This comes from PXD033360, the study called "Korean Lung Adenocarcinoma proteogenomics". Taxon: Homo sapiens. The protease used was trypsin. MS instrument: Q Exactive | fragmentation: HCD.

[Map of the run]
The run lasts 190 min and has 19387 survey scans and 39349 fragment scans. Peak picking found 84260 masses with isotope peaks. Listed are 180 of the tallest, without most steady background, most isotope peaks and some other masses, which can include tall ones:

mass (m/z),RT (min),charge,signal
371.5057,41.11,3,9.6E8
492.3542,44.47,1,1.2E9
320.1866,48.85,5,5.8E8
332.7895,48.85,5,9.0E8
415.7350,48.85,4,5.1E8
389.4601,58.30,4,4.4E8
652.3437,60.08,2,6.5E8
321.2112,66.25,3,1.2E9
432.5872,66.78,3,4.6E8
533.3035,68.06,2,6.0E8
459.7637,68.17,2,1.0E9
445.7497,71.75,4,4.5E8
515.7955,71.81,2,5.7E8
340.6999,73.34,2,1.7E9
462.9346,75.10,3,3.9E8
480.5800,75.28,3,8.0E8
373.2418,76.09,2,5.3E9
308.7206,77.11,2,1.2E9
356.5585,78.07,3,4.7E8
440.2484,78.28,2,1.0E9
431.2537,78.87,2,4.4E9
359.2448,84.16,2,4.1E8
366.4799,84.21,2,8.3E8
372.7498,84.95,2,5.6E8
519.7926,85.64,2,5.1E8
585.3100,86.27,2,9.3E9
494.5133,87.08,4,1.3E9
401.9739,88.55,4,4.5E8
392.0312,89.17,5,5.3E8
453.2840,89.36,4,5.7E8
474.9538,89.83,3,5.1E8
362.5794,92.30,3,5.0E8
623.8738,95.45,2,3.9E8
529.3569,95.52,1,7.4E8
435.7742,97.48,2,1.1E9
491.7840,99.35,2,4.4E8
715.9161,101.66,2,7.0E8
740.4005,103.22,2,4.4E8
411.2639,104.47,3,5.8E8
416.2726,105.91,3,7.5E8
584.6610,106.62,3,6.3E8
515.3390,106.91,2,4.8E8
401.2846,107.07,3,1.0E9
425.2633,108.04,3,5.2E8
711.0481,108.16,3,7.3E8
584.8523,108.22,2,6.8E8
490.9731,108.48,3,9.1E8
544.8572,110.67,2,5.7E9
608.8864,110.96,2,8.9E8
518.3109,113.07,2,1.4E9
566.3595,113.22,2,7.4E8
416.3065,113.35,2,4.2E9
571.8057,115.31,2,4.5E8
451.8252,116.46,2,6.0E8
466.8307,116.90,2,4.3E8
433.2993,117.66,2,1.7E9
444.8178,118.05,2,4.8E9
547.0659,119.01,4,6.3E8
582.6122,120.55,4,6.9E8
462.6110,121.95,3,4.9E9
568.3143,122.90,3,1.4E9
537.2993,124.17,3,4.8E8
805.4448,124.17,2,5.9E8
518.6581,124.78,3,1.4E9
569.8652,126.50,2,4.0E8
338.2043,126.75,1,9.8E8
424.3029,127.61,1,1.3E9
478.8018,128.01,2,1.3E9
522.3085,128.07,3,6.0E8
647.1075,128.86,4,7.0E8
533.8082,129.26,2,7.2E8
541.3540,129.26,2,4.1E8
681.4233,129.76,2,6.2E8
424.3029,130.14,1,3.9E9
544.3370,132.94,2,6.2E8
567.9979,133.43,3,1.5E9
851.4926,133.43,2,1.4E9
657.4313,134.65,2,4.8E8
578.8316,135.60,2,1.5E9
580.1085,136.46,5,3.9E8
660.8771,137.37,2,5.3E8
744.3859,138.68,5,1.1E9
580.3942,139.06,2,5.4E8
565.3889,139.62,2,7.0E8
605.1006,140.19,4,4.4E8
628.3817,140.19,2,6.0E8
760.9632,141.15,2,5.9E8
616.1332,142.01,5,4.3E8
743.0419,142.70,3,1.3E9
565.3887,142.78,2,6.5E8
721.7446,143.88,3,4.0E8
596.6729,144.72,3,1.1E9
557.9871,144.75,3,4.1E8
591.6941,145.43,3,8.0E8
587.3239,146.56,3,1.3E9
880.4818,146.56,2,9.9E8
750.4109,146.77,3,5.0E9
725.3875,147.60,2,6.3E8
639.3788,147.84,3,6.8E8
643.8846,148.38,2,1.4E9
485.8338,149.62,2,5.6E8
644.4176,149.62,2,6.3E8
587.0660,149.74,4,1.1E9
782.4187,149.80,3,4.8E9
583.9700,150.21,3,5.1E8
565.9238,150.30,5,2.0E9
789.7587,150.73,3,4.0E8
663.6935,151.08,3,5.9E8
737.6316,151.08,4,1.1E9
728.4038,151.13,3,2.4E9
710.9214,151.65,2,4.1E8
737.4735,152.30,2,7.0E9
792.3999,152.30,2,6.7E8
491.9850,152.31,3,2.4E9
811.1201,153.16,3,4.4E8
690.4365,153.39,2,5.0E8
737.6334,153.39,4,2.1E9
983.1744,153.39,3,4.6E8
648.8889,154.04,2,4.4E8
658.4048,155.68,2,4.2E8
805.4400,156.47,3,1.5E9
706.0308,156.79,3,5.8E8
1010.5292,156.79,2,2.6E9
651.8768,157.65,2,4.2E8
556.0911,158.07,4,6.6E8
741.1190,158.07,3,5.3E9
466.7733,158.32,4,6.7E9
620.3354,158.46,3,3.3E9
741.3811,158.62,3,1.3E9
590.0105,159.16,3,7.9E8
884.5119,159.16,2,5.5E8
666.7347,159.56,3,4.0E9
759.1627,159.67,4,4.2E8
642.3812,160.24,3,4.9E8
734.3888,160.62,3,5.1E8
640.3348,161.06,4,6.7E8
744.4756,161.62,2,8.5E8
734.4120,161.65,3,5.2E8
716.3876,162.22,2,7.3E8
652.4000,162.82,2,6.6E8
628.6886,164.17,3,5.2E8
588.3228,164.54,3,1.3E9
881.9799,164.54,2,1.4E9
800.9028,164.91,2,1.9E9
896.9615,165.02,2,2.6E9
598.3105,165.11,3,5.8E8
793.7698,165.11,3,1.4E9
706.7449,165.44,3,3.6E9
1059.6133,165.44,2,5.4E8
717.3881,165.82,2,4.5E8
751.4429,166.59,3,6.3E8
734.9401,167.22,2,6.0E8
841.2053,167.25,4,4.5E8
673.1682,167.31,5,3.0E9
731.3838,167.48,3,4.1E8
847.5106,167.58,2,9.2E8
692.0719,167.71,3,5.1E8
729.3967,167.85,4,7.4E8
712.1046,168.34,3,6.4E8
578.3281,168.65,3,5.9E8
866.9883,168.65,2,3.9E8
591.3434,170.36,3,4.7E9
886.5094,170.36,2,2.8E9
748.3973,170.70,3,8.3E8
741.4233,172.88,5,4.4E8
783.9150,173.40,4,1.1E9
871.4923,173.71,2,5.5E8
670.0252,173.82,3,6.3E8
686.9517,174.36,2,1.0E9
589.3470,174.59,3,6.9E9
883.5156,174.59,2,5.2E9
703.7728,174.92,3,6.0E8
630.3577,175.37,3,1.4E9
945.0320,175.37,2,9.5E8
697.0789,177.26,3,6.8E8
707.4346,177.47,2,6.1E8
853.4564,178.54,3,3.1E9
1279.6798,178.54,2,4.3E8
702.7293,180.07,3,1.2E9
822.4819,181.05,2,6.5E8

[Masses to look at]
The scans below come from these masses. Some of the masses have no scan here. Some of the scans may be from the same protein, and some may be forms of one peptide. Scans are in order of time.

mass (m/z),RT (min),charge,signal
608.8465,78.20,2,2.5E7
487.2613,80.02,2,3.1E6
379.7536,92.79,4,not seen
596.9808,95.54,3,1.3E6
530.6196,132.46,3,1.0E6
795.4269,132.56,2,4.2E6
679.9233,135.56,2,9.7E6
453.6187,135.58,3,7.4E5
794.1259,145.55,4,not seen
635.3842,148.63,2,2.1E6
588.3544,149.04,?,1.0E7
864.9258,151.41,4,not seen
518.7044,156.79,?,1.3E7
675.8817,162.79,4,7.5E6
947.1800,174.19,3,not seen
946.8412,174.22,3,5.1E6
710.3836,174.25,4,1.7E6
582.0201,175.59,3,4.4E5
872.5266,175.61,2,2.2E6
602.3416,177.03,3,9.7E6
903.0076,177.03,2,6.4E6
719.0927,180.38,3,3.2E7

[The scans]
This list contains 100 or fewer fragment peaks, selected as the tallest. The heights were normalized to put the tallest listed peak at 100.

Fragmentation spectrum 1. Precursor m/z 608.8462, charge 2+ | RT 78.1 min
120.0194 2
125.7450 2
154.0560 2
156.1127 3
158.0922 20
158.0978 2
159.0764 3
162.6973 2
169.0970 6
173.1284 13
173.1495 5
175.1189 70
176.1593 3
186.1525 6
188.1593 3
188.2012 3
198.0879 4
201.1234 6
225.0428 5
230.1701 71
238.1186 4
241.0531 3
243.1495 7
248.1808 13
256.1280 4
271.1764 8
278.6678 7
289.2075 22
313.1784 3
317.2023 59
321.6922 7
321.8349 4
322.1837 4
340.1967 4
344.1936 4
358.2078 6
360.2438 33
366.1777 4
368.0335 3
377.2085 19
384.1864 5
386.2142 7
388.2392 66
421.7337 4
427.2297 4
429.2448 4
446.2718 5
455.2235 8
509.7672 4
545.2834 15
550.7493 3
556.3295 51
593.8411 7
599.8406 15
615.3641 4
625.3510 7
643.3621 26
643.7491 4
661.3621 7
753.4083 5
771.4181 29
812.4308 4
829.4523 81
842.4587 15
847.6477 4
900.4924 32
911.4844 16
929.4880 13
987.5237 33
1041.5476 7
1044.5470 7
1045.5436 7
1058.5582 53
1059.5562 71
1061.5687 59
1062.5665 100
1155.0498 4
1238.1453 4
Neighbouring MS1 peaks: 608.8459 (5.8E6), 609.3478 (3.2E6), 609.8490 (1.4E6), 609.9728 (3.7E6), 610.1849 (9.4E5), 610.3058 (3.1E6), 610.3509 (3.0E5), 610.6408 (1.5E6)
Labelled peaks:
ion	m/z
y(1) +R	175.1189
y(4) +ASL	446.2718
y(6) +SQ	661.3621
y(8) +PA	829.4523
y(9) +A	900.4924
b(1) +[TMT6plex]-S	317.2023
b(2) +A	388.2392
b(4) +PA	556.3295
b(5) +S	643.3621
b(6) +Q	771.4181
b(7) +A	842.4587
b(8) +S	929.4880
y(1)-NH3	158.0922
y(2)-NH3	271.1764
y(3)-NH3	358.2078
y(4)-NH3	429.2448
y(8)-NH3	812.4308
b(5)-H2O	625.3510
b(6)-H2O	753.4083
b(8)-H2O	911.4844
a(1)	289.2075
a(2)	360.2438
a(5)	615.3641
precursor-H2O^2+	599.8406
int. AS	159.0764
int. AP	169.0970
int. SL-CO	173.1284
int. SL	201.1234
int. PAS-H2O	238.1186
int. PAS	256.1280
int. PASQ	384.1864
int. PASQA	455.2235
cleaved tag	230.1701
Rank 1: [TMT6plex]-SAPASQASLR
Reliability: 99%

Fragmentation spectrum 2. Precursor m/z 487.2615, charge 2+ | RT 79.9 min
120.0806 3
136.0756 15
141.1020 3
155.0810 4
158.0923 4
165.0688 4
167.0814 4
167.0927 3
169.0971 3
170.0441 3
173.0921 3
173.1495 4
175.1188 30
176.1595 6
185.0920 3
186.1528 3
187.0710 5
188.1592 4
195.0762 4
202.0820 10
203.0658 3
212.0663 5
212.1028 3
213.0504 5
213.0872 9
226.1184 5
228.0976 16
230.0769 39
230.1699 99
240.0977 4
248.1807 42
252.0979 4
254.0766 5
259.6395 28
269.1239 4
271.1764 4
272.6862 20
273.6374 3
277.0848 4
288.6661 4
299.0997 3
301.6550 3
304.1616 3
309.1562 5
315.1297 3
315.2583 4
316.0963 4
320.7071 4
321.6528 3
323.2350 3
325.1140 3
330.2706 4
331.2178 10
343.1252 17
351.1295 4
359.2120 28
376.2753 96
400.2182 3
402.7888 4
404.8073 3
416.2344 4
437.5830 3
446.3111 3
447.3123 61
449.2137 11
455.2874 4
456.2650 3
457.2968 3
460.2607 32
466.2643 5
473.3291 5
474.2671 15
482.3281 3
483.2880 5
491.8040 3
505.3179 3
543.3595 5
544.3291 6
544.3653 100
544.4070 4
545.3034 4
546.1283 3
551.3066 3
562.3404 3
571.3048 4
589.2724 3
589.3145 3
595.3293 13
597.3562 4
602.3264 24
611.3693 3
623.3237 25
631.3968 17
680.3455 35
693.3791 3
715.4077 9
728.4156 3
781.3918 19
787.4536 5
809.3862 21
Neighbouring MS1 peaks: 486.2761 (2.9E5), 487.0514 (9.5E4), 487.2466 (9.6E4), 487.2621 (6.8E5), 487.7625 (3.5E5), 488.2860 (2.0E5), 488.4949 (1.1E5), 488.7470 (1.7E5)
Labelled peaks:
ion	m/z
y(1) +K[TMT6plex]	376.2753
y(2) +A	447.3123
y(3) +P	544.3653
y(4) +S	631.3968
b(2) +[Acetyl]-AN	228.0976
b(3) +D	343.1252
y(5)-H2O	728.4156
b(3)-H2O	325.1140
a(3)	315.1297
cleaved tag	230.1699
Rank 1: [Acetyl]-ANDSPAK[TMT6plex]
Reliability: 98%

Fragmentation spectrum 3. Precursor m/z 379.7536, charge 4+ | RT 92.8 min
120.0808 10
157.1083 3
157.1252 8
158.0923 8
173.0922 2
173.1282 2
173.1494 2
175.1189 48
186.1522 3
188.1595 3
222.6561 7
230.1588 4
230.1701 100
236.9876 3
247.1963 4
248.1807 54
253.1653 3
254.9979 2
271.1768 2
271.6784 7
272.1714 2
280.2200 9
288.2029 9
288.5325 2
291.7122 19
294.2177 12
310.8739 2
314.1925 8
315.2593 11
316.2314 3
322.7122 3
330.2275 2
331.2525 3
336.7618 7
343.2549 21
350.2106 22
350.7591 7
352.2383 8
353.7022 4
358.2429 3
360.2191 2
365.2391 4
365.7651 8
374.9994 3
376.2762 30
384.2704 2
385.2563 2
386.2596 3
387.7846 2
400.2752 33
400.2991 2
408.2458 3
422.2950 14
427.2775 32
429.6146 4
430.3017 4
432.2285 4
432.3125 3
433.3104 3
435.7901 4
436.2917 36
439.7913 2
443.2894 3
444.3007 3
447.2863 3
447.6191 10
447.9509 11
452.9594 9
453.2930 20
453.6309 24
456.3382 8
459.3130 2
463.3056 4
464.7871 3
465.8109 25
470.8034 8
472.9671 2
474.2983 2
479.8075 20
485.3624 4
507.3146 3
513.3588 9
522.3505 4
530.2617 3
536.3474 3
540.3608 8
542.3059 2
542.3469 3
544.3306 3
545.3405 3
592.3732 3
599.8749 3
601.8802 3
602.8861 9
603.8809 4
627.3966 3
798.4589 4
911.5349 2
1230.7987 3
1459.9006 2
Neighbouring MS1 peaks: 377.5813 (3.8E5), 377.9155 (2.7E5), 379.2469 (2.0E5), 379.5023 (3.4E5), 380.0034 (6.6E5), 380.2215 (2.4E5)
Labelled peaks:
ion	m/z
y(1) +R	175.1189
y(3) +LR	444.3007
y(3)^2+	222.6561
y(5)^2+ +SL	322.7122
y(7)^2+ +GN	408.2458
y(8)^2+ +L	464.7871
b(1)^2+ +[TMT6plex]-K[TMT6plex]	294.2177
b(2)^2+ +L	350.7591
b(4)^2+ +GN	436.2917
b(5)^2+ +S	479.8075
b(6)^2+ +L	536.3474
y(1)-H2O	157.1083
y(1)-NH3	158.0923
y(2)-NH3	314.1925
y(3)-NH3	427.2775
y(4)-NH3	540.3608
y(5)-NH3	627.3966
y(7)-NH3	798.4589
y(8)-NH3	911.5349
b(5)-H2O^2+	470.8034
precursor-H2O^4+	374.9994
cleaved tag	230.1701
Rank 1: [TMT6plex]-K[TMT6plex]LGNSLLRR with an M+1 precursor
Reliability: 99%

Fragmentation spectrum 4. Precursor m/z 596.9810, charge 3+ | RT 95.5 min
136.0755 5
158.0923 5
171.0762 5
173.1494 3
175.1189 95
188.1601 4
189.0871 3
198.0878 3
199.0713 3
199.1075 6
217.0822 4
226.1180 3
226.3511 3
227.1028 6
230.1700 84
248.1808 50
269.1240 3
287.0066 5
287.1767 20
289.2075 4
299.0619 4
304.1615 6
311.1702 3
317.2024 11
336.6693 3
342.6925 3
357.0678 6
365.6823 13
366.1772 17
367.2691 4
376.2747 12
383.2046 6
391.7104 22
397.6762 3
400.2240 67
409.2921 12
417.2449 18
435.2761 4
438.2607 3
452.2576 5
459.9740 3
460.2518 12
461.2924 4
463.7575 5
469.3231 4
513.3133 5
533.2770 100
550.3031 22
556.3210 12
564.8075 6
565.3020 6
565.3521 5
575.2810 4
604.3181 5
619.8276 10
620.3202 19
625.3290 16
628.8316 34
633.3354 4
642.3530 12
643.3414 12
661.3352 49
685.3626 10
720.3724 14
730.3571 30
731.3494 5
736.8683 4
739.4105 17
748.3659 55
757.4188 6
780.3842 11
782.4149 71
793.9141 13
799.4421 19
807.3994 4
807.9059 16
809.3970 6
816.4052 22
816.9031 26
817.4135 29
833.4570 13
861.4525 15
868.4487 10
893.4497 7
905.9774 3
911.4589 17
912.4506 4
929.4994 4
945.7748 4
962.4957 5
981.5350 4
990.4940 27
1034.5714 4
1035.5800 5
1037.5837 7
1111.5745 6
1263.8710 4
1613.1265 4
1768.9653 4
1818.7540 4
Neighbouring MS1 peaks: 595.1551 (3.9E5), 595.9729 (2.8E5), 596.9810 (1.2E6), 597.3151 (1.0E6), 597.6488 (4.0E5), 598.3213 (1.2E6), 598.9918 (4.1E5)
Labelled peaks:
ion	m/z
y(1) +R	175.1189
y(2) +E	304.1615
y(3) +L	417.2449
y(4)^2+ +R	287.1767
y(6) +PE	799.4421
y(6)^2+	400.2240
y(9)^2+ +SLE	564.8075
y(10)^2+ +Q	628.8316
y(12)^2+ +TD	736.8683
b(1) +[TMT6plex]-S	317.2024
b(3) +TD	533.2770
b(4) +Q	661.3352
b(5) +S	748.3659
b(6) +L	861.4525
b(7) +E	990.4940
b(12)^2+	807.9059
y(1)-NH3	158.0923
y(4)-NH3	556.3210
y(5)-NH3	685.3626
y(5)-H2O^2+	342.6925
y(6)-NH3	782.4149
y(6)-NH3^2+	391.7104
y(7)-NH3	911.4589
y(9)-NH3	1111.5745
y(10)-H2O^2+	619.8276
y(10)-NH3^2+	620.3202
b(5)-H2O	730.3571
a(1)	289.2075
a(5)	720.3724
a(6)	833.4570
a(7)	962.4957
int. TD-CO	189.0871
int. TD-H2O	199.0713
int. EP-CO	199.1075
int. TD	217.0822
int. EP	227.1028
int. PER	383.2046
int. PERLE	625.3290
cleaved tag	230.1700
Rank 1: [TMT6plex]-STDQSLEPERLER
Reliability: 99%

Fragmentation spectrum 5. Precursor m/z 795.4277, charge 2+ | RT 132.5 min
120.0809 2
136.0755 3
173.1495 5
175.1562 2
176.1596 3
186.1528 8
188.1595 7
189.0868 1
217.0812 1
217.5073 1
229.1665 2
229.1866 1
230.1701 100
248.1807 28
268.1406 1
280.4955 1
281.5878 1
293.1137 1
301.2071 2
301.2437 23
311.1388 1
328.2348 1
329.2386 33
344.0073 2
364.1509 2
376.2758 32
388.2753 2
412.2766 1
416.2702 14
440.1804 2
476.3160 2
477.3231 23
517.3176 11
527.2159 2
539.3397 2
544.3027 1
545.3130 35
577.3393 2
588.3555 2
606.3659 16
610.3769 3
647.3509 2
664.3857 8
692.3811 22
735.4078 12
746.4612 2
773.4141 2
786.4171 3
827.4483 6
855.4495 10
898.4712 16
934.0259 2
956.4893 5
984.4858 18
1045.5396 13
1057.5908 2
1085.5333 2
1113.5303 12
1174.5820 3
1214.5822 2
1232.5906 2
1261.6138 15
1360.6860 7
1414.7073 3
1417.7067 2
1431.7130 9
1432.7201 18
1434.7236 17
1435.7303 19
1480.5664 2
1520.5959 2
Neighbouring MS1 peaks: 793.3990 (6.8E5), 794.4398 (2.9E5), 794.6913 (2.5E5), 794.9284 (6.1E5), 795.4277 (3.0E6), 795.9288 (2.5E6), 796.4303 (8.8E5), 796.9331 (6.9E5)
Labelled peaks:
ion	m/z
y(1) +K[TMT6plex]	376.2758
y(2) +T	477.3231
y(3) +E	606.3659
y(4) +E	735.4078
y(5) +Y	898.4712
y(6) +F	1045.5396
y(7) +E	1174.5820
y(8) +S	1261.6138
b(1) +[TMT6plex]-V	329.2386
b(2) +S	416.2702
b(3) +E	545.3130
b(4) +F	692.3811
b(5) +Y	855.4495
b(6) +E	984.4858
b(7) +E	1113.5303
b(8) +T	1214.5822
y(3)-H2O	588.3555
a(1)	301.2437
a(2)	388.2753
a(3)	517.3176
a(4)	664.3857
a(5)	827.4483
a(6)	956.4893
a(7)	1085.5333
precursor-H2O^2+	786.4171
int. SE-CO	189.0868
int. SE	217.0812
int. YE	293.1137
int. FY	311.1388
int. SEF	364.1509
int. EFY	440.1804
int. SEFY	527.2159
imm(F)	120.0809
imm(Y)	136.0755
cleaved tag	230.1701
Rank 1: [TMT6plex]-VSEFYEETK[TMT6plex]
Reliability: 99%

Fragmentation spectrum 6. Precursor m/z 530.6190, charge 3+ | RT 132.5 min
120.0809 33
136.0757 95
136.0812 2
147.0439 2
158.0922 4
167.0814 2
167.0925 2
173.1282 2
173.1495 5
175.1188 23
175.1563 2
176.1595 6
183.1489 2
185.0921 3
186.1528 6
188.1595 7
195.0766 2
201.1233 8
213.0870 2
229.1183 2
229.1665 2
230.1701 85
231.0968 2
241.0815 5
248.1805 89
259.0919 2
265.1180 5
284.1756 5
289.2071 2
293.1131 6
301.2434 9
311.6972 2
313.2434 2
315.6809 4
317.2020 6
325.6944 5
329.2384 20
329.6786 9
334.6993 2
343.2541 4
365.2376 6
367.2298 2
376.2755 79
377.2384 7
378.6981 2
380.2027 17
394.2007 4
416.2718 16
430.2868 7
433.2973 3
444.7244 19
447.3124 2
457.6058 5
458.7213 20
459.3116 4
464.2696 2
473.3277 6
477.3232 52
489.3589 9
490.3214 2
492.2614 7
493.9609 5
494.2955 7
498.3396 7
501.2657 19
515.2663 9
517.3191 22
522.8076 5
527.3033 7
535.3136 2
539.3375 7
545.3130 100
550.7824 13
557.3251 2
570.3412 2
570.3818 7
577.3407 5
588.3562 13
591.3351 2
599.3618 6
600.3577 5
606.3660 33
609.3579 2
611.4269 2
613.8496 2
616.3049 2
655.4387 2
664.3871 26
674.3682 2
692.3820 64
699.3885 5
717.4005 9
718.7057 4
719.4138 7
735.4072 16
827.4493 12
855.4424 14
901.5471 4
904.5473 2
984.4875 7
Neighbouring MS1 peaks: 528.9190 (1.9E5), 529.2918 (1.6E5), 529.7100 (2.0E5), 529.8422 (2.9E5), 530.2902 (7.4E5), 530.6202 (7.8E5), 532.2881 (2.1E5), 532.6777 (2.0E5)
Same neutral mass as scan 5, in a different charge state and at about the same time. Shared peaks include scan 5's b(3), b(4), b(5), b(6), y(1), y(2), y(3) and y(4).
Labelled peaks:
ion	m/z
y(1) +K[TMT6plex]	376.2755
y(2) +T	477.3232
y(3) +E	606.3660
y(4) +E	735.4072
b(1) +[TMT6plex]-V	329.2384
b(2) +S	416.2718
b(3) +E	545.3130
b(4) +F	692.3820
b(5) +Y	855.4424
b(6) +E	984.4875
y(2)-H2O	459.3116
y(3)-H2O	588.3562
y(4)-H2O	717.4005
b(3)-H2O	527.3033
b(4)-H2O	674.3682
a(1)	301.2434
a(3)	517.3191
a(4)	664.3871
a(5)	827.4493
int. ET-H2O	213.0870
int. ET	231.0968
int. EE-H2O	241.0815
int. EE	259.0919
int. YE-CO	265.1180
int. YE	293.1131
imm(F)	120.0809
imm(Y)	136.0757
cleaved tag	230.1701
Rank 1: [TMT6plex]-VSEFYEETK[TMT6plex]
Reliability: 99%

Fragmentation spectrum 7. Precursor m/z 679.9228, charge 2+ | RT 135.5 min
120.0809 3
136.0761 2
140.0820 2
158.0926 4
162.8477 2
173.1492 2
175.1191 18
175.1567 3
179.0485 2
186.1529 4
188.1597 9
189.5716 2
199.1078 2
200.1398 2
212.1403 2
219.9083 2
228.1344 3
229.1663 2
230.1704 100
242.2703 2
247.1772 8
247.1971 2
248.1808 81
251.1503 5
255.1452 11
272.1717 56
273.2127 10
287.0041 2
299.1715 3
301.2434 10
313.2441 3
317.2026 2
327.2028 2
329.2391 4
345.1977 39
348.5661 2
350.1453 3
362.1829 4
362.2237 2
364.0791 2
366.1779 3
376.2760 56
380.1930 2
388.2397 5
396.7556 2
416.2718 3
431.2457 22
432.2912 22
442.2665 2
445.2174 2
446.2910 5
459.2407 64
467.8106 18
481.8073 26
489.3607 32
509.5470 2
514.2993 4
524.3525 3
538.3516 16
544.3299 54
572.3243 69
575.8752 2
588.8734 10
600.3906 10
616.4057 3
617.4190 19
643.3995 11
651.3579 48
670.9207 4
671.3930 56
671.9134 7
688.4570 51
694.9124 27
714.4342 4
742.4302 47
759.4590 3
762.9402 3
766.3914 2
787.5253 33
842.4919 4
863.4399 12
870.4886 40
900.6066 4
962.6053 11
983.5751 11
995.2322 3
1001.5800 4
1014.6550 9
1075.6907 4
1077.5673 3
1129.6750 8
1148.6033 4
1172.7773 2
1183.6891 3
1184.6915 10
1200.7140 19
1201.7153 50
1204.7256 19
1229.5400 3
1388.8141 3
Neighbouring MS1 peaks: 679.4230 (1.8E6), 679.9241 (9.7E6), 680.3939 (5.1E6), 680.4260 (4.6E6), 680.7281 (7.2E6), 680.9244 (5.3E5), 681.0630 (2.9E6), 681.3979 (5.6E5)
Labelled peaks:
ion	m/z
y(1) +K[TMT6plex]	376.2760
y(2) +L	489.3607
y(3) +Q	617.4190
y(4) +A	688.4570
y(5) +V	787.5253
y(6) +I	900.6066
y(7) +N	1014.6550
b(1) +[TMT6plex]-D	345.1977
b(2) +N	459.2407
b(3) +I	572.3243
b(4) +V	671.3930
b(5) +A	742.4302
b(6) +Q	870.4886
b(7) +L	983.5751
y(3)-NH3	600.3906
a(1)	317.2026
a(2)	431.2457
a(3)	544.3299
a(4)	643.3995
a(5)	714.4342
a(6)	842.4919
precursor-H2O^2+	670.9207
int. NI-CO	200.1398
int. NI	228.1344
int. VAQ	299.1715
int. NIV	327.2028
cleaved tag	230.1704
Rank 1: [TMT6plex]-DNIVAQLK[TMT6plex]
Reliability: 99%

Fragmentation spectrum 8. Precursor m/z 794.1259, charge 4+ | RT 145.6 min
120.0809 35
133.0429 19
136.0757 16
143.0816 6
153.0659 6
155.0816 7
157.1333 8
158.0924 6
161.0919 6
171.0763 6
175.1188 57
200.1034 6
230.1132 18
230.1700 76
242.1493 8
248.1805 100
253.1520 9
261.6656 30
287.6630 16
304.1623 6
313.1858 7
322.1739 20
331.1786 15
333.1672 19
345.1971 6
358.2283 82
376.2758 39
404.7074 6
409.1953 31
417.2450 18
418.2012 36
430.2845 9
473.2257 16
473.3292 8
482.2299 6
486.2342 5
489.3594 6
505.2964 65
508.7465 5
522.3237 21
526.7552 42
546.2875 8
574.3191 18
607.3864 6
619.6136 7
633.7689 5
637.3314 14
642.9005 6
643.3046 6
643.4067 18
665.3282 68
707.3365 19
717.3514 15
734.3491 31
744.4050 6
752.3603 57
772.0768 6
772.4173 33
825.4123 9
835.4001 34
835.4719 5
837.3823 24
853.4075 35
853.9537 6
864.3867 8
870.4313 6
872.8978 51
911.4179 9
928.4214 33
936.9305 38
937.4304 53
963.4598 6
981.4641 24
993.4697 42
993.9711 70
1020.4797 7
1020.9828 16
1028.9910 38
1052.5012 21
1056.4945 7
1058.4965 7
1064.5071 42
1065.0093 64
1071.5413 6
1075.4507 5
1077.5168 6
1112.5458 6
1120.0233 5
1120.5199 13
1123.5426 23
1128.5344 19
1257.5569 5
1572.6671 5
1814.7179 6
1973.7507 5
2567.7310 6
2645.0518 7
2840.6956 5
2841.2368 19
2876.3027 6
Labelled peaks:
ion	m/z
y(1) +R	175.1188
y(2) +E	304.1623
y(3) +L	417.2450
y(4) +E	546.2875
y(6) +GN	717.3514
y(7) +M[Oxidation]	864.3867
b(1) +[TMT6plex]-Q	358.2283
b(2) +F	505.2964
b(3) +C[Carbamidomethyl]	665.3282
b(4) +S	752.3603
b(5) +T	853.4075
b(6) +Q	981.4641
b(7) +A	1052.5012
b(8) +A	1123.5426
y(1)-NH3	158.0924
y(5)-NH3	643.3046
b(4)-H2O	734.3491
b(5)-H2O	835.4001
b(6)-H2O	963.4598
a(3)	637.3314
a(5)	825.4123
int. ALQ	313.1858
imm(F)	120.0809
imm(C(cam))	133.0429
cleaved tag	230.1700
Rank 1: [TMT6plex]-QFC[Carbamidomethyl]STQAALQAMEREAEQM[Oxidation]GNELER with an M+1 precursor
Reliability: 90%
Alternatives: [TMT6plex]-QFC[Carbamidomethyl]STQAALQAM[Oxidation]EREAEQMGNELER with an M+1 precursor (confidence 5%)

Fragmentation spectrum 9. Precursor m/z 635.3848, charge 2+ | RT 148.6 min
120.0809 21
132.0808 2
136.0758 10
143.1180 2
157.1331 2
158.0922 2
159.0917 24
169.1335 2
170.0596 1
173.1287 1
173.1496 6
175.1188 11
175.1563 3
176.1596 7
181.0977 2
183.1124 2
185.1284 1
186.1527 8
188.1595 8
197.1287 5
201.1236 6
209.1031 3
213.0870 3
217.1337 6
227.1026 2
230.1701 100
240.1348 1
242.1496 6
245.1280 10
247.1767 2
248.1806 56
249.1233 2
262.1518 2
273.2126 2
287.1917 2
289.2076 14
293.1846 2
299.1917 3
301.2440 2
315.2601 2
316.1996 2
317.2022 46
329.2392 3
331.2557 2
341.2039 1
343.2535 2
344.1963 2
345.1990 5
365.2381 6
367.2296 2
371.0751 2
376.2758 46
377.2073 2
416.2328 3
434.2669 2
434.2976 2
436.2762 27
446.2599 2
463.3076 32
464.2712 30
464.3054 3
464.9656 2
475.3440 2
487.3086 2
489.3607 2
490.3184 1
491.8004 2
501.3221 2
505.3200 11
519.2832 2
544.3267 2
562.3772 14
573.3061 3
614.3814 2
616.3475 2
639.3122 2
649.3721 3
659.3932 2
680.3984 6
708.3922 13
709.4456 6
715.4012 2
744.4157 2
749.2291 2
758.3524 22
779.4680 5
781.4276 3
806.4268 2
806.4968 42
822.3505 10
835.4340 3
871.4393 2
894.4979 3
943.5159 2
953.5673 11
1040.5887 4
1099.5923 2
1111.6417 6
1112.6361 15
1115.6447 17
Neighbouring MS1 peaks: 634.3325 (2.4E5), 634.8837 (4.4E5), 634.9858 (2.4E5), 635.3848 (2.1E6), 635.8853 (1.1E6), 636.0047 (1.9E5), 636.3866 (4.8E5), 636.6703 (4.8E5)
Labelled peaks:
ion	m/z
y(1) +K[TMT6plex]	376.2758
y(2) +S	463.3076
y(3) +V	562.3772
y(4) +F	709.4456
y(5) +P	806.4968
y(6) +F	953.5673
b(1) +[TMT6plex]-S	317.2022
b(2) +F	464.2712
b(4) +PF	708.3922
b(6) +VS	894.4979
b(2)-H2O	446.2599
a(1)	289.2076
a(2)	436.2762
a(4)	680.3984
int. PFV	344.1963
imm(F)	120.0809
cleaved tag	230.1701
Rank 1: [TMT6plex]-SFPFVSK[TMT6plex]
Reliability: 99%

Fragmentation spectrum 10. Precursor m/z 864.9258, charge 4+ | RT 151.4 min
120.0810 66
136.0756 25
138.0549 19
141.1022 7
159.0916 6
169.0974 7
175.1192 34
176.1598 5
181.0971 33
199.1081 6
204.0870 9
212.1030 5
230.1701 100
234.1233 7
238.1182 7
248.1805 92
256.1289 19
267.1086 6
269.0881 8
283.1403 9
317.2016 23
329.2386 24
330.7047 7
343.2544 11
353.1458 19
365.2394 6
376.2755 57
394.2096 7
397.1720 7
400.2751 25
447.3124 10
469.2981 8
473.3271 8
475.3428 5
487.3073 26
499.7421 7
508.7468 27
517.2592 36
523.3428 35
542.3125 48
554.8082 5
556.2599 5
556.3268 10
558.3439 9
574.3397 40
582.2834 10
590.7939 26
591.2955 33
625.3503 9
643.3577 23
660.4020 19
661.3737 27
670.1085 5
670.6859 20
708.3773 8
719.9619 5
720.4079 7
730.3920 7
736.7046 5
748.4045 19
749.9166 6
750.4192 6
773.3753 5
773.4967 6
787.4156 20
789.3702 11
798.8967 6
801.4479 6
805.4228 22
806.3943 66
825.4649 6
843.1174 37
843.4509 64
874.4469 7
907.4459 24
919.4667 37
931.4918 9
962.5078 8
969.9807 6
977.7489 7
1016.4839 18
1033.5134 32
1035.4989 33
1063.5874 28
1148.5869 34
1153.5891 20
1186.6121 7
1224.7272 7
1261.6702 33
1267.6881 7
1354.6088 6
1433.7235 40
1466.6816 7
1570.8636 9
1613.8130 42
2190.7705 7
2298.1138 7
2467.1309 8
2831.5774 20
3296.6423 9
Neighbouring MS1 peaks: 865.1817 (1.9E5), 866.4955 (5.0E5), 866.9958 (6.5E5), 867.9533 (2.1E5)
Labelled peaks:
ion	m/z
y(1) +R	175.1192
y(6)	806.3943
y(7) +T	907.4459
y(8) +Q	1035.4989
y(9) +L	1148.5869
y(10) +I	1261.6702
y(12) +GD	1433.7235
b(1) +[TMT6plex]-V	329.2386
b(2) +A	400.2751
b(3) +S	487.3073
b(4) +S	574.3397
b(5) +S	661.3737
b(6) +S	748.4045
b(7) +G	805.4228
b(8) +N	919.4667
b(9) +N	1033.5134
y(6)-NH3	789.3702
y(14)-CH4SO	1613.8130
b(3)-H2O	469.2981
b(4)-H2O	556.3268
b(5)-H2O	643.3577
b(6)-H2O	730.3920
b(7)-H2O	787.4156
b(9)-NH3	1016.4839
a(6)	720.4079
int. SPA-H2O	238.1182
int. SPA	256.1289
imm(F)	120.0810
cleaved tag	230.1701
Rank 1: [TMT6plex]-VASSSSGNNFLSGSPASPM[Oxidation]GDILQTPQFQMR
Reliability: 99%

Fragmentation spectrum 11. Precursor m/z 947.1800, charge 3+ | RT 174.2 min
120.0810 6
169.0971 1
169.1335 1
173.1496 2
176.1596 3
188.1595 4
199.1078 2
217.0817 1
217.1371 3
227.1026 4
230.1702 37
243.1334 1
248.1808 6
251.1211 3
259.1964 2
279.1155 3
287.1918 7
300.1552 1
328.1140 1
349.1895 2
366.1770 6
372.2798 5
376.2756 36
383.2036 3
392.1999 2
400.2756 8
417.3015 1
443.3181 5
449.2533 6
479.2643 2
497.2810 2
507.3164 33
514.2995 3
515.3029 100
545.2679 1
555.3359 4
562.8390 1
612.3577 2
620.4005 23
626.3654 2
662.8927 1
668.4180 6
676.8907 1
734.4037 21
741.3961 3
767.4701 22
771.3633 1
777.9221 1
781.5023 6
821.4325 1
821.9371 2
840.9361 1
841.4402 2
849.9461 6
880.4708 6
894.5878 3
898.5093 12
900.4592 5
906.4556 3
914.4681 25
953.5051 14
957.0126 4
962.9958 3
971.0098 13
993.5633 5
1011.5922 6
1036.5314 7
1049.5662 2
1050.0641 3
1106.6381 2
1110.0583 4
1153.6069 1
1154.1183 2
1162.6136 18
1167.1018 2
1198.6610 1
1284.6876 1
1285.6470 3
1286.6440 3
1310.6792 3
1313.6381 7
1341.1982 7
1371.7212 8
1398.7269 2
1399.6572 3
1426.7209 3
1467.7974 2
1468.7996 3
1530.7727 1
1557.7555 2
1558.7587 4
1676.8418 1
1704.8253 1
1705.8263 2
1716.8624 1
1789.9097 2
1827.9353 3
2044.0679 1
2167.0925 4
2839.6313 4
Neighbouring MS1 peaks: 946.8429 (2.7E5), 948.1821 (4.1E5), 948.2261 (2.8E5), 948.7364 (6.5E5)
Labelled peaks:
ion	m/z
y(1) +K[TMT6plex]	376.2756
y(2) +M	507.3164
y(3) +L	620.4005
y(4) +F	767.4701
y(5) +M	898.5093
y(6) +L	1011.5922
y(9) +SGE	1284.6876
y(10) +S	1371.7212
y(17)^2+	1049.5662
y(19)^2+ +PE	1162.6136
b(1) +[TMT6plex]-G	287.1918
b(2) +L	400.2756
b(3) +D	515.3029
b(4) +P	612.3577
b(5) +E	741.3961
b(6)^2+ +R	449.2533
b(10)^2+	626.3654
b(11)^2+ +T	676.8907
b(12) +D	1467.7974
b(12)^2+	734.4037
b(13)^2+ +S	777.9221
b(14)^2+ +S	821.4325
b(15)^2+ +G	849.9461
b(16) +E	1827.9353
b(16)^2+	914.4681
b(17)^2+ +L	971.0098
b(18)^2+ +M	1036.5314
b(19)^2+ +F	1110.0583
y(15)-NH3^2+	906.4556
y(16)-NH3^2+	962.9958
y(19)-H2O^2+	1153.6069
b(6)-NH3	880.4708
b(7)-NH3	993.5633
b(7)-NH3^2+	497.2810
b(8)-NH3	1106.6381
b(15)-H2O^2+	840.9361
b(15)-NH3^2+	841.4402
a(1)	259.1964
a(2)	372.2798
int. PE-CO	199.1078
int. TD	217.0817
int. PE	227.1026
int. EL	243.1334
int. MF-CO	251.1211
int. MF	279.1155
int. GEL	300.1552
int. PER	383.2036
int. LMF	392.1999
imm(F)	120.0810
cleaved tag	230.1702
b(14)^2+ M+1	821.9371
y(17)^2+ M+1	1050.0641
y(19)-H2O^2+ M+1	1154.1183
b(12) M+1	1468.7996
Rank 1: [TMT6plex]-GLDPERIIGATDSSGELMFLMK[TMT6plex] with an M+1 precursor
Reliability: 99%

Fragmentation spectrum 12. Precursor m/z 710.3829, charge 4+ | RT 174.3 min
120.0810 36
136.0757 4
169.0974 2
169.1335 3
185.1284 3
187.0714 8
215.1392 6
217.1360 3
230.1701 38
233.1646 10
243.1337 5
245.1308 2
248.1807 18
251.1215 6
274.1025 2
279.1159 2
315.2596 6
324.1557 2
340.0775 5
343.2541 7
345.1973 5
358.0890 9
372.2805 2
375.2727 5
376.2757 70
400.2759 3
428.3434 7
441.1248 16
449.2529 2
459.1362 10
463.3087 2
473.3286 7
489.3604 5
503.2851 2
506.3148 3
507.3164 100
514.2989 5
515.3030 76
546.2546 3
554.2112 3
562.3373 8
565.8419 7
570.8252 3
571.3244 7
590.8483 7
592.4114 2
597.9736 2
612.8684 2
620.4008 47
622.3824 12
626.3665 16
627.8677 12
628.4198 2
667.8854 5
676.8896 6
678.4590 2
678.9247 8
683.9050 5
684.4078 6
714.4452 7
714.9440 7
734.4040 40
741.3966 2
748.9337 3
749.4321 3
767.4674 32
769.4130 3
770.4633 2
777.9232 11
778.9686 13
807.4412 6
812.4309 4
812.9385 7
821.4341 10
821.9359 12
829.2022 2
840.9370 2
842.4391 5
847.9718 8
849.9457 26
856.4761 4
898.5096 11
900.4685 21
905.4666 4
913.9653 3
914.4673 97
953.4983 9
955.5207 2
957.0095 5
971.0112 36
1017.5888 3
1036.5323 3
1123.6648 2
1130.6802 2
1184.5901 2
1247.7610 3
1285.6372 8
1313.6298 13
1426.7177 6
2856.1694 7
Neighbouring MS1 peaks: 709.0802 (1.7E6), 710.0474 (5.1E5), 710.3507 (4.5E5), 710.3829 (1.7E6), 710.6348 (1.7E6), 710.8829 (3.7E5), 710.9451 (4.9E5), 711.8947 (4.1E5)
Labelled peaks:
ion	m/z
y(1) +K[TMT6plex]	376.2757
y(2) +M	507.3164
y(3) +L	620.4008
y(4) +F	767.4674
y(5) +M	898.5096
y(7)^2+ +EL	570.8252
b(2) +[TMT6plex]-GL	400.2759
b(3) +D	515.3030
b(5) +PE	741.3966
b(6)^2+ +R	449.2529
b(8) +II	1123.6648
b(8)^2+	562.3373
b(9)^2+ +G	590.8483
b(10)^2+ +A	626.3665
b(11)^2+ +T	676.8896
b(12)^2+ +D	734.4040
b(13)^2+ +S	777.9232
b(14)^2+ +S	821.4341
b(15)^2+ +G	849.9457
b(16)^2+ +E	914.4673
b(17)^2+ +L	971.0112
b(18)^2+ +M	1036.5323
b(11)-H2O^2+	667.8854
b(13)-NH3^2+	769.4130
b(14)-H2O^2+	812.4309
b(15)-H2O^2+	840.9370
b(16)-H2O^2+	905.4666
a(2)	372.2805
int. GE	187.0714
int. EL-CO	215.1392
int. LM-CO	217.1360
int. EL	243.1337
int. LM	245.1308
int. MF-CO	251.1215
int. SGE	274.1025
int. MF	279.1159
imm(F)	120.0810
cleaved tag	230.1701
b(14)-H2O^2+ M+1	812.9385
b(14)^2+ M+1	821.9359
Rank 1: [TMT6plex]-GLDPERIIGATDSSGELMFLMK[TMT6plex]
Reliability: 99%

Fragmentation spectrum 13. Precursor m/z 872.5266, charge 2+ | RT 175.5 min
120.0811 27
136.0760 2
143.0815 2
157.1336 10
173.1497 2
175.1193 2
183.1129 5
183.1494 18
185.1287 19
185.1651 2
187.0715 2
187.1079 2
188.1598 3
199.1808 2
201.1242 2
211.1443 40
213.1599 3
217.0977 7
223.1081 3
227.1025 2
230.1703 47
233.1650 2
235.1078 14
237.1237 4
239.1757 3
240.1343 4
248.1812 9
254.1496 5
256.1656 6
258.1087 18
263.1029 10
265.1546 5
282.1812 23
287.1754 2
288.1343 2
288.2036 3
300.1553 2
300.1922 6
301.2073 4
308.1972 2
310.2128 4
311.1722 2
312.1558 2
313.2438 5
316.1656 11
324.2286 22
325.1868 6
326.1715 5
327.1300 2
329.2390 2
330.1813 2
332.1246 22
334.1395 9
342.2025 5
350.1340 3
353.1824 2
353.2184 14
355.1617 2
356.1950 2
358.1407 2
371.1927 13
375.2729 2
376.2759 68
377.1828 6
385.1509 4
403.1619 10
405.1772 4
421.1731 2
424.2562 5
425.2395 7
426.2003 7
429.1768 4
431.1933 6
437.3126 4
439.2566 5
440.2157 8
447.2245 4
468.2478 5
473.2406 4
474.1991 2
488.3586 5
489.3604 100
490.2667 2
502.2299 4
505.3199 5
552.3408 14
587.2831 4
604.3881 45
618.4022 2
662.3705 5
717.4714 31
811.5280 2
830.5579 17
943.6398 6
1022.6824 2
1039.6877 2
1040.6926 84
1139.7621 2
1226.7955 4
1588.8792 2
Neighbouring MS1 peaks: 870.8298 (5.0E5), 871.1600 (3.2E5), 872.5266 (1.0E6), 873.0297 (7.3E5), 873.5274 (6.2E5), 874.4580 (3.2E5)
Labelled peaks:
ion	m/z
y(1) +K[TMT6plex]	376.2759
y(2) +I	489.3604
y(3) +D	604.3881
y(4) +I	717.4714
y(5) +I	830.5579
y(6) +L	943.6398
y(7) +P	1040.6926
y(8) +V	1139.7621
y(9) +S	1226.7955
b(2) +LA	185.1287
b(3) +A	256.1656
b(4) +D	371.1927
y(7)-H2O	1022.6824
b(4)-H2O	353.1824
b(6)-H2O	587.2831
a(2)	157.1336
int. AA	143.0815
int. PL-CO	183.1494
int. AD	187.0715
int. SV	187.1079
int. PL	211.1443
int. FS-H2O	217.0977
int. FS	235.1078
int. AAD	258.1087
int. DF	263.1029
int. VPL	310.2128
int. PLI	324.2286
int. DFS-H2O	332.1246
int. ADF	334.1395
int. IID	342.2025
int. DFS	350.1340
int. AADF	405.1772
int. ADFS	421.1731
int. PLII	437.3126
int. PLIID	552.3408
imm(F)	120.0811
cleaved tag	230.1703
Rank 1: LAADFSVPLIIDIK[TMT6plex]
Reliability: 99%

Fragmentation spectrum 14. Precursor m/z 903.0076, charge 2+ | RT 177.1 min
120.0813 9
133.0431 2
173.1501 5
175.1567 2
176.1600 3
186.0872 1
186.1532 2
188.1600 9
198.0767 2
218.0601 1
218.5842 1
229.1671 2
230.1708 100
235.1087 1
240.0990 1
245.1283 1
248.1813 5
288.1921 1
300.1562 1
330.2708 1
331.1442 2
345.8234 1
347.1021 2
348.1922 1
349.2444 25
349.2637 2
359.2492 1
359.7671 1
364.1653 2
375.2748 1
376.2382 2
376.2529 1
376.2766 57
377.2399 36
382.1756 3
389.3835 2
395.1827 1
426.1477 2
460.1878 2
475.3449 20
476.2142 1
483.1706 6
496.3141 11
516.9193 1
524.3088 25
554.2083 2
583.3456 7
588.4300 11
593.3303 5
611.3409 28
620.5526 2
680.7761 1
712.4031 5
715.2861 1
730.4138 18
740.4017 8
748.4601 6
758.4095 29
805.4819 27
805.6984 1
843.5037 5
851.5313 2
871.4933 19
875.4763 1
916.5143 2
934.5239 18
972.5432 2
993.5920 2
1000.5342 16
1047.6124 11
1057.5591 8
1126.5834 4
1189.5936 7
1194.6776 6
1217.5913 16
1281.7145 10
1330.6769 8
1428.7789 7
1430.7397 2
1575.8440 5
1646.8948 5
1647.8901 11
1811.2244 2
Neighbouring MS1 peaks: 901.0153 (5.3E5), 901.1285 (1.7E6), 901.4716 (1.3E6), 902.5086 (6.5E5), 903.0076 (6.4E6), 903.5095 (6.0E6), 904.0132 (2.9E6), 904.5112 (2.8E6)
Labelled peaks:
ion	m/z
y(1) +K[TMT6plex]	376.2766
y(2) +V	475.3449
y(3) +L	588.4300
y(4) +C[Carbamidomethyl]	748.4601
y(5) +G	805.4819
y(6) +E	934.5239
y(7) +I	1047.6124
y(8) +F	1194.6776
y(9) +S	1281.7145
y(10) +F	1428.7789
b(1) +[TMT6plex]-F	377.2399
b(2) +F	524.3088
b(3) +S	611.3409
b(4) +F	758.4095
b(5) +I	871.4933
b(6) +E	1000.5342
b(7) +G	1057.5591
b(8) +C[Carbamidomethyl]	1217.5913
b(9) +L	1330.6769
y(1)-NH3	359.2492
y(6)-H2O	916.5143
b(3)-H2O	593.3303
b(4)-H2O	740.4017
a(1)	349.2444
a(2)	496.3141
a(3)	583.3456
a(4)	730.4138
a(5)	843.5037
a(6)	972.5432
a(8)	1189.5936
int. GC[Carbamidomethyl]	218.0601
int. FS	235.1087
int. IEG	300.1562
int. GC[Carbamidomethyl]L	331.1442
int. EGC[Carbamidomethyl]	347.1021
int. SFI	348.1922
int. FSF-H2O	364.1653
int. FSF	382.1756
int. IEGC[Carbamidomethyl]	460.1878
imm(F)	120.0813
imm(C(cam))	133.0431
cleaved tag	230.1708
Rank 1: [TMT6plex]-FFSFIEGC[Carbamidomethyl]LVK[TMT6plex]
Reliability: 99%

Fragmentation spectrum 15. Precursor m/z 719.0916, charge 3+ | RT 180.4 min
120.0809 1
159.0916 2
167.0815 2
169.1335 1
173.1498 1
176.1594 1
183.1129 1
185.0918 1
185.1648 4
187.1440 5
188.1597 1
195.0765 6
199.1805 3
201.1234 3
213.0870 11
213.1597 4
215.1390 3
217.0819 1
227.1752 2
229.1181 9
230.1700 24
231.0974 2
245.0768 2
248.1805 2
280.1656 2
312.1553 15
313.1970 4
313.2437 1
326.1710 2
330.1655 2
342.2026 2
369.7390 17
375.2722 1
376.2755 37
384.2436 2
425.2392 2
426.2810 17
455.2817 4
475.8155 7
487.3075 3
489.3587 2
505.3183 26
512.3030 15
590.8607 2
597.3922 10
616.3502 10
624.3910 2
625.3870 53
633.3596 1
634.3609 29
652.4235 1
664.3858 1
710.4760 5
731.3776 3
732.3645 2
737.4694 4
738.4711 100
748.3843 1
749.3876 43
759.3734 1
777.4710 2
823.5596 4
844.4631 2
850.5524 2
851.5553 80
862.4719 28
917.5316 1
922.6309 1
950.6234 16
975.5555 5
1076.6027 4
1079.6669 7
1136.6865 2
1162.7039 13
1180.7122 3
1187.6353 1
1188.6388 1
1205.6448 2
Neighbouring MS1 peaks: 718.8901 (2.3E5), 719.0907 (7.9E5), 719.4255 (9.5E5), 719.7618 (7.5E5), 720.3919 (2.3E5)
Labelled peaks:
ion	m/z
y(1) +K[TMT6plex]	376.2755
y(2) +E	505.3183
y(3) +E	634.3609
y(4) +D	749.3876
y(5) +L	862.4719
y(6) +L	975.5555
y(7) +T	1076.6027
y(8) +E	1205.6448
b(2) +[TMT6plex]-PG	384.2436
b(3) +A	455.2817
b(4) +G	512.3030
b(5) +L	625.3870
b(6) +L	738.4711
b(7) +L	851.5553
b(8) +V	950.6234
b(9) +E	1079.6669
b(10) +T	1180.7122
y(2)-H2O	487.3075
y(3)-H2O	616.3502
y(4)-H2O	731.3776
y(4)-NH3	732.3645
y(5)-H2O	844.4631
y(8)-H2O	1187.6353
b(10)-H2O	1162.7039
a(5)	597.3922
a(6)	710.4760
a(7)	823.5596
a(8)	922.6309
int. LV-CO	185.1648
int. TL-CO	187.1440
int. LL-CO	199.1805
int. VE-CO	201.1234
int. ET-H2O	213.0870
int. LV	213.1597
int. TL	215.1390
int. DE-CO	217.0819
int. LL	227.1752
int. VE	229.1181
int. ET	231.0974
int. DE	245.0768
int. VET-H2O	312.1553
int. VET	330.1655
int. LVE	342.2026
cleaved tag	230.1700
y(8)-H2O M+1	1188.6388
Rank 1: [TMT6plex]-PGAGLLLVETLLDEEK[TMT6plex]
Reliability: 99%

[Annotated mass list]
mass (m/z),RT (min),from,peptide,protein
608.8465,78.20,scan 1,[TMT6plex]-SAPASQASLR,NUMA1
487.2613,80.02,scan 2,[Acetyl]-ANDSPAK[TMT6plex],MAP4K4
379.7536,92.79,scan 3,[TMT6plex]-K[TMT6plex]LGNSLLRR with an M+1 precursor,NUMA1
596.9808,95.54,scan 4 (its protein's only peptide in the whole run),[TMT6plex]-STDQSLEPERLER,SMC6 (rests on one peptide)
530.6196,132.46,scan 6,[TMT6plex]-VSEFYEETK[TMT6plex],ASMTL
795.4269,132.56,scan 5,[TMT6plex]-VSEFYEETK[TMT6plex],ASMTL
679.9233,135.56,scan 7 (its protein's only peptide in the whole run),[TMT6plex]-DNIVAQLK[TMT6plex],IRF6 (rests on one peptide)
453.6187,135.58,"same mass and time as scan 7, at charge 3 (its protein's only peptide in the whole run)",[TMT6plex]-DNIVAQLK[TMT6plex],IRF6 (rests on one peptide)
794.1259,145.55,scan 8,[TMT6plex]-QFC[Carbamidomethyl]STQAALQAMEREAEQM[Oxidation]GNELER with an M+1 precursor (site uncertain),NUMA1
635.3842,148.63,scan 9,[TMT6plex]-SFPFVSK[TMT6plex],CAD (or a close relative)
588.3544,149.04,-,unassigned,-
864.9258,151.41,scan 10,[TMT6plex]-VASSSSGNNFLSGSPASPM[Oxidation]GDILQTPQFQMR,NUMA1
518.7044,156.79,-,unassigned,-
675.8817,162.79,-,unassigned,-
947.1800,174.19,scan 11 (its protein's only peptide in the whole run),[TMT6plex]-GLDPERIIGATDSSGELMFLMK[TMT6plex] with an M+1 precursor,CBX3 (rests on one peptide)
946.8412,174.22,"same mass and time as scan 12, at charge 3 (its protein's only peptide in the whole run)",[TMT6plex]-GLDPERIIGATDSSGELMFLMK[TMT6plex],CBX3 (rests on one peptide)
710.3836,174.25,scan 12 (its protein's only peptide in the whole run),[TMT6plex]-GLDPERIIGATDSSGELMFLMK[TMT6plex],CBX3 (rests on one peptide)
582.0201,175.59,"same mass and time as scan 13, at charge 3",LAADFSVPLIIDIK[TMT6plex],CAD
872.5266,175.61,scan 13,LAADFSVPLIIDIK[TMT6plex],CAD
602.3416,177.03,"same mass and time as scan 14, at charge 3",[TMT6plex]-FFSFIEGC[Carbamidomethyl]LVK[TMT6plex],MAP4K4
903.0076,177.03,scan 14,[TMT6plex]-FFSFIEGC[Carbamidomethyl]LVK[TMT6plex],MAP4K4
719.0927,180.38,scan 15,[TMT6plex]-PGAGLLLVETLLDEEK[TMT6plex],ASMTL

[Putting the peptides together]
- Scans 1, 3, 8 and 10: 4 peptides of Nuclear mitotic apparatus protein 1 (NUMA1, Q14980). These scans cover residues 187-217, 959-983, 1840-1849 and 2058-2066 of its 2115 residues.
- Scans 2 and 14: 2 peptides of Mitogen-activated protein kinase kinase kinase kinase 4 (MAP4K4, O95819). These scans cover residues 2-8 and 262-272 of its 1239 residues.
- Scans 5, 6 and 15: 2 peptides of Probable bifunctional dTTP/UTP pyrophosphatase/methyltransferase protein (ASMTL, O95671). These scans cover residues 141-149 and 548-563 of its 621 residues.
- Scans 9 and 13: 2 peptides of Multifunctional protein CAD (CAD, P27708). These scans cover residues 1222-1228 and 1418-1431 of its 2225 residues. 1 of the peptides could also come from a close relative.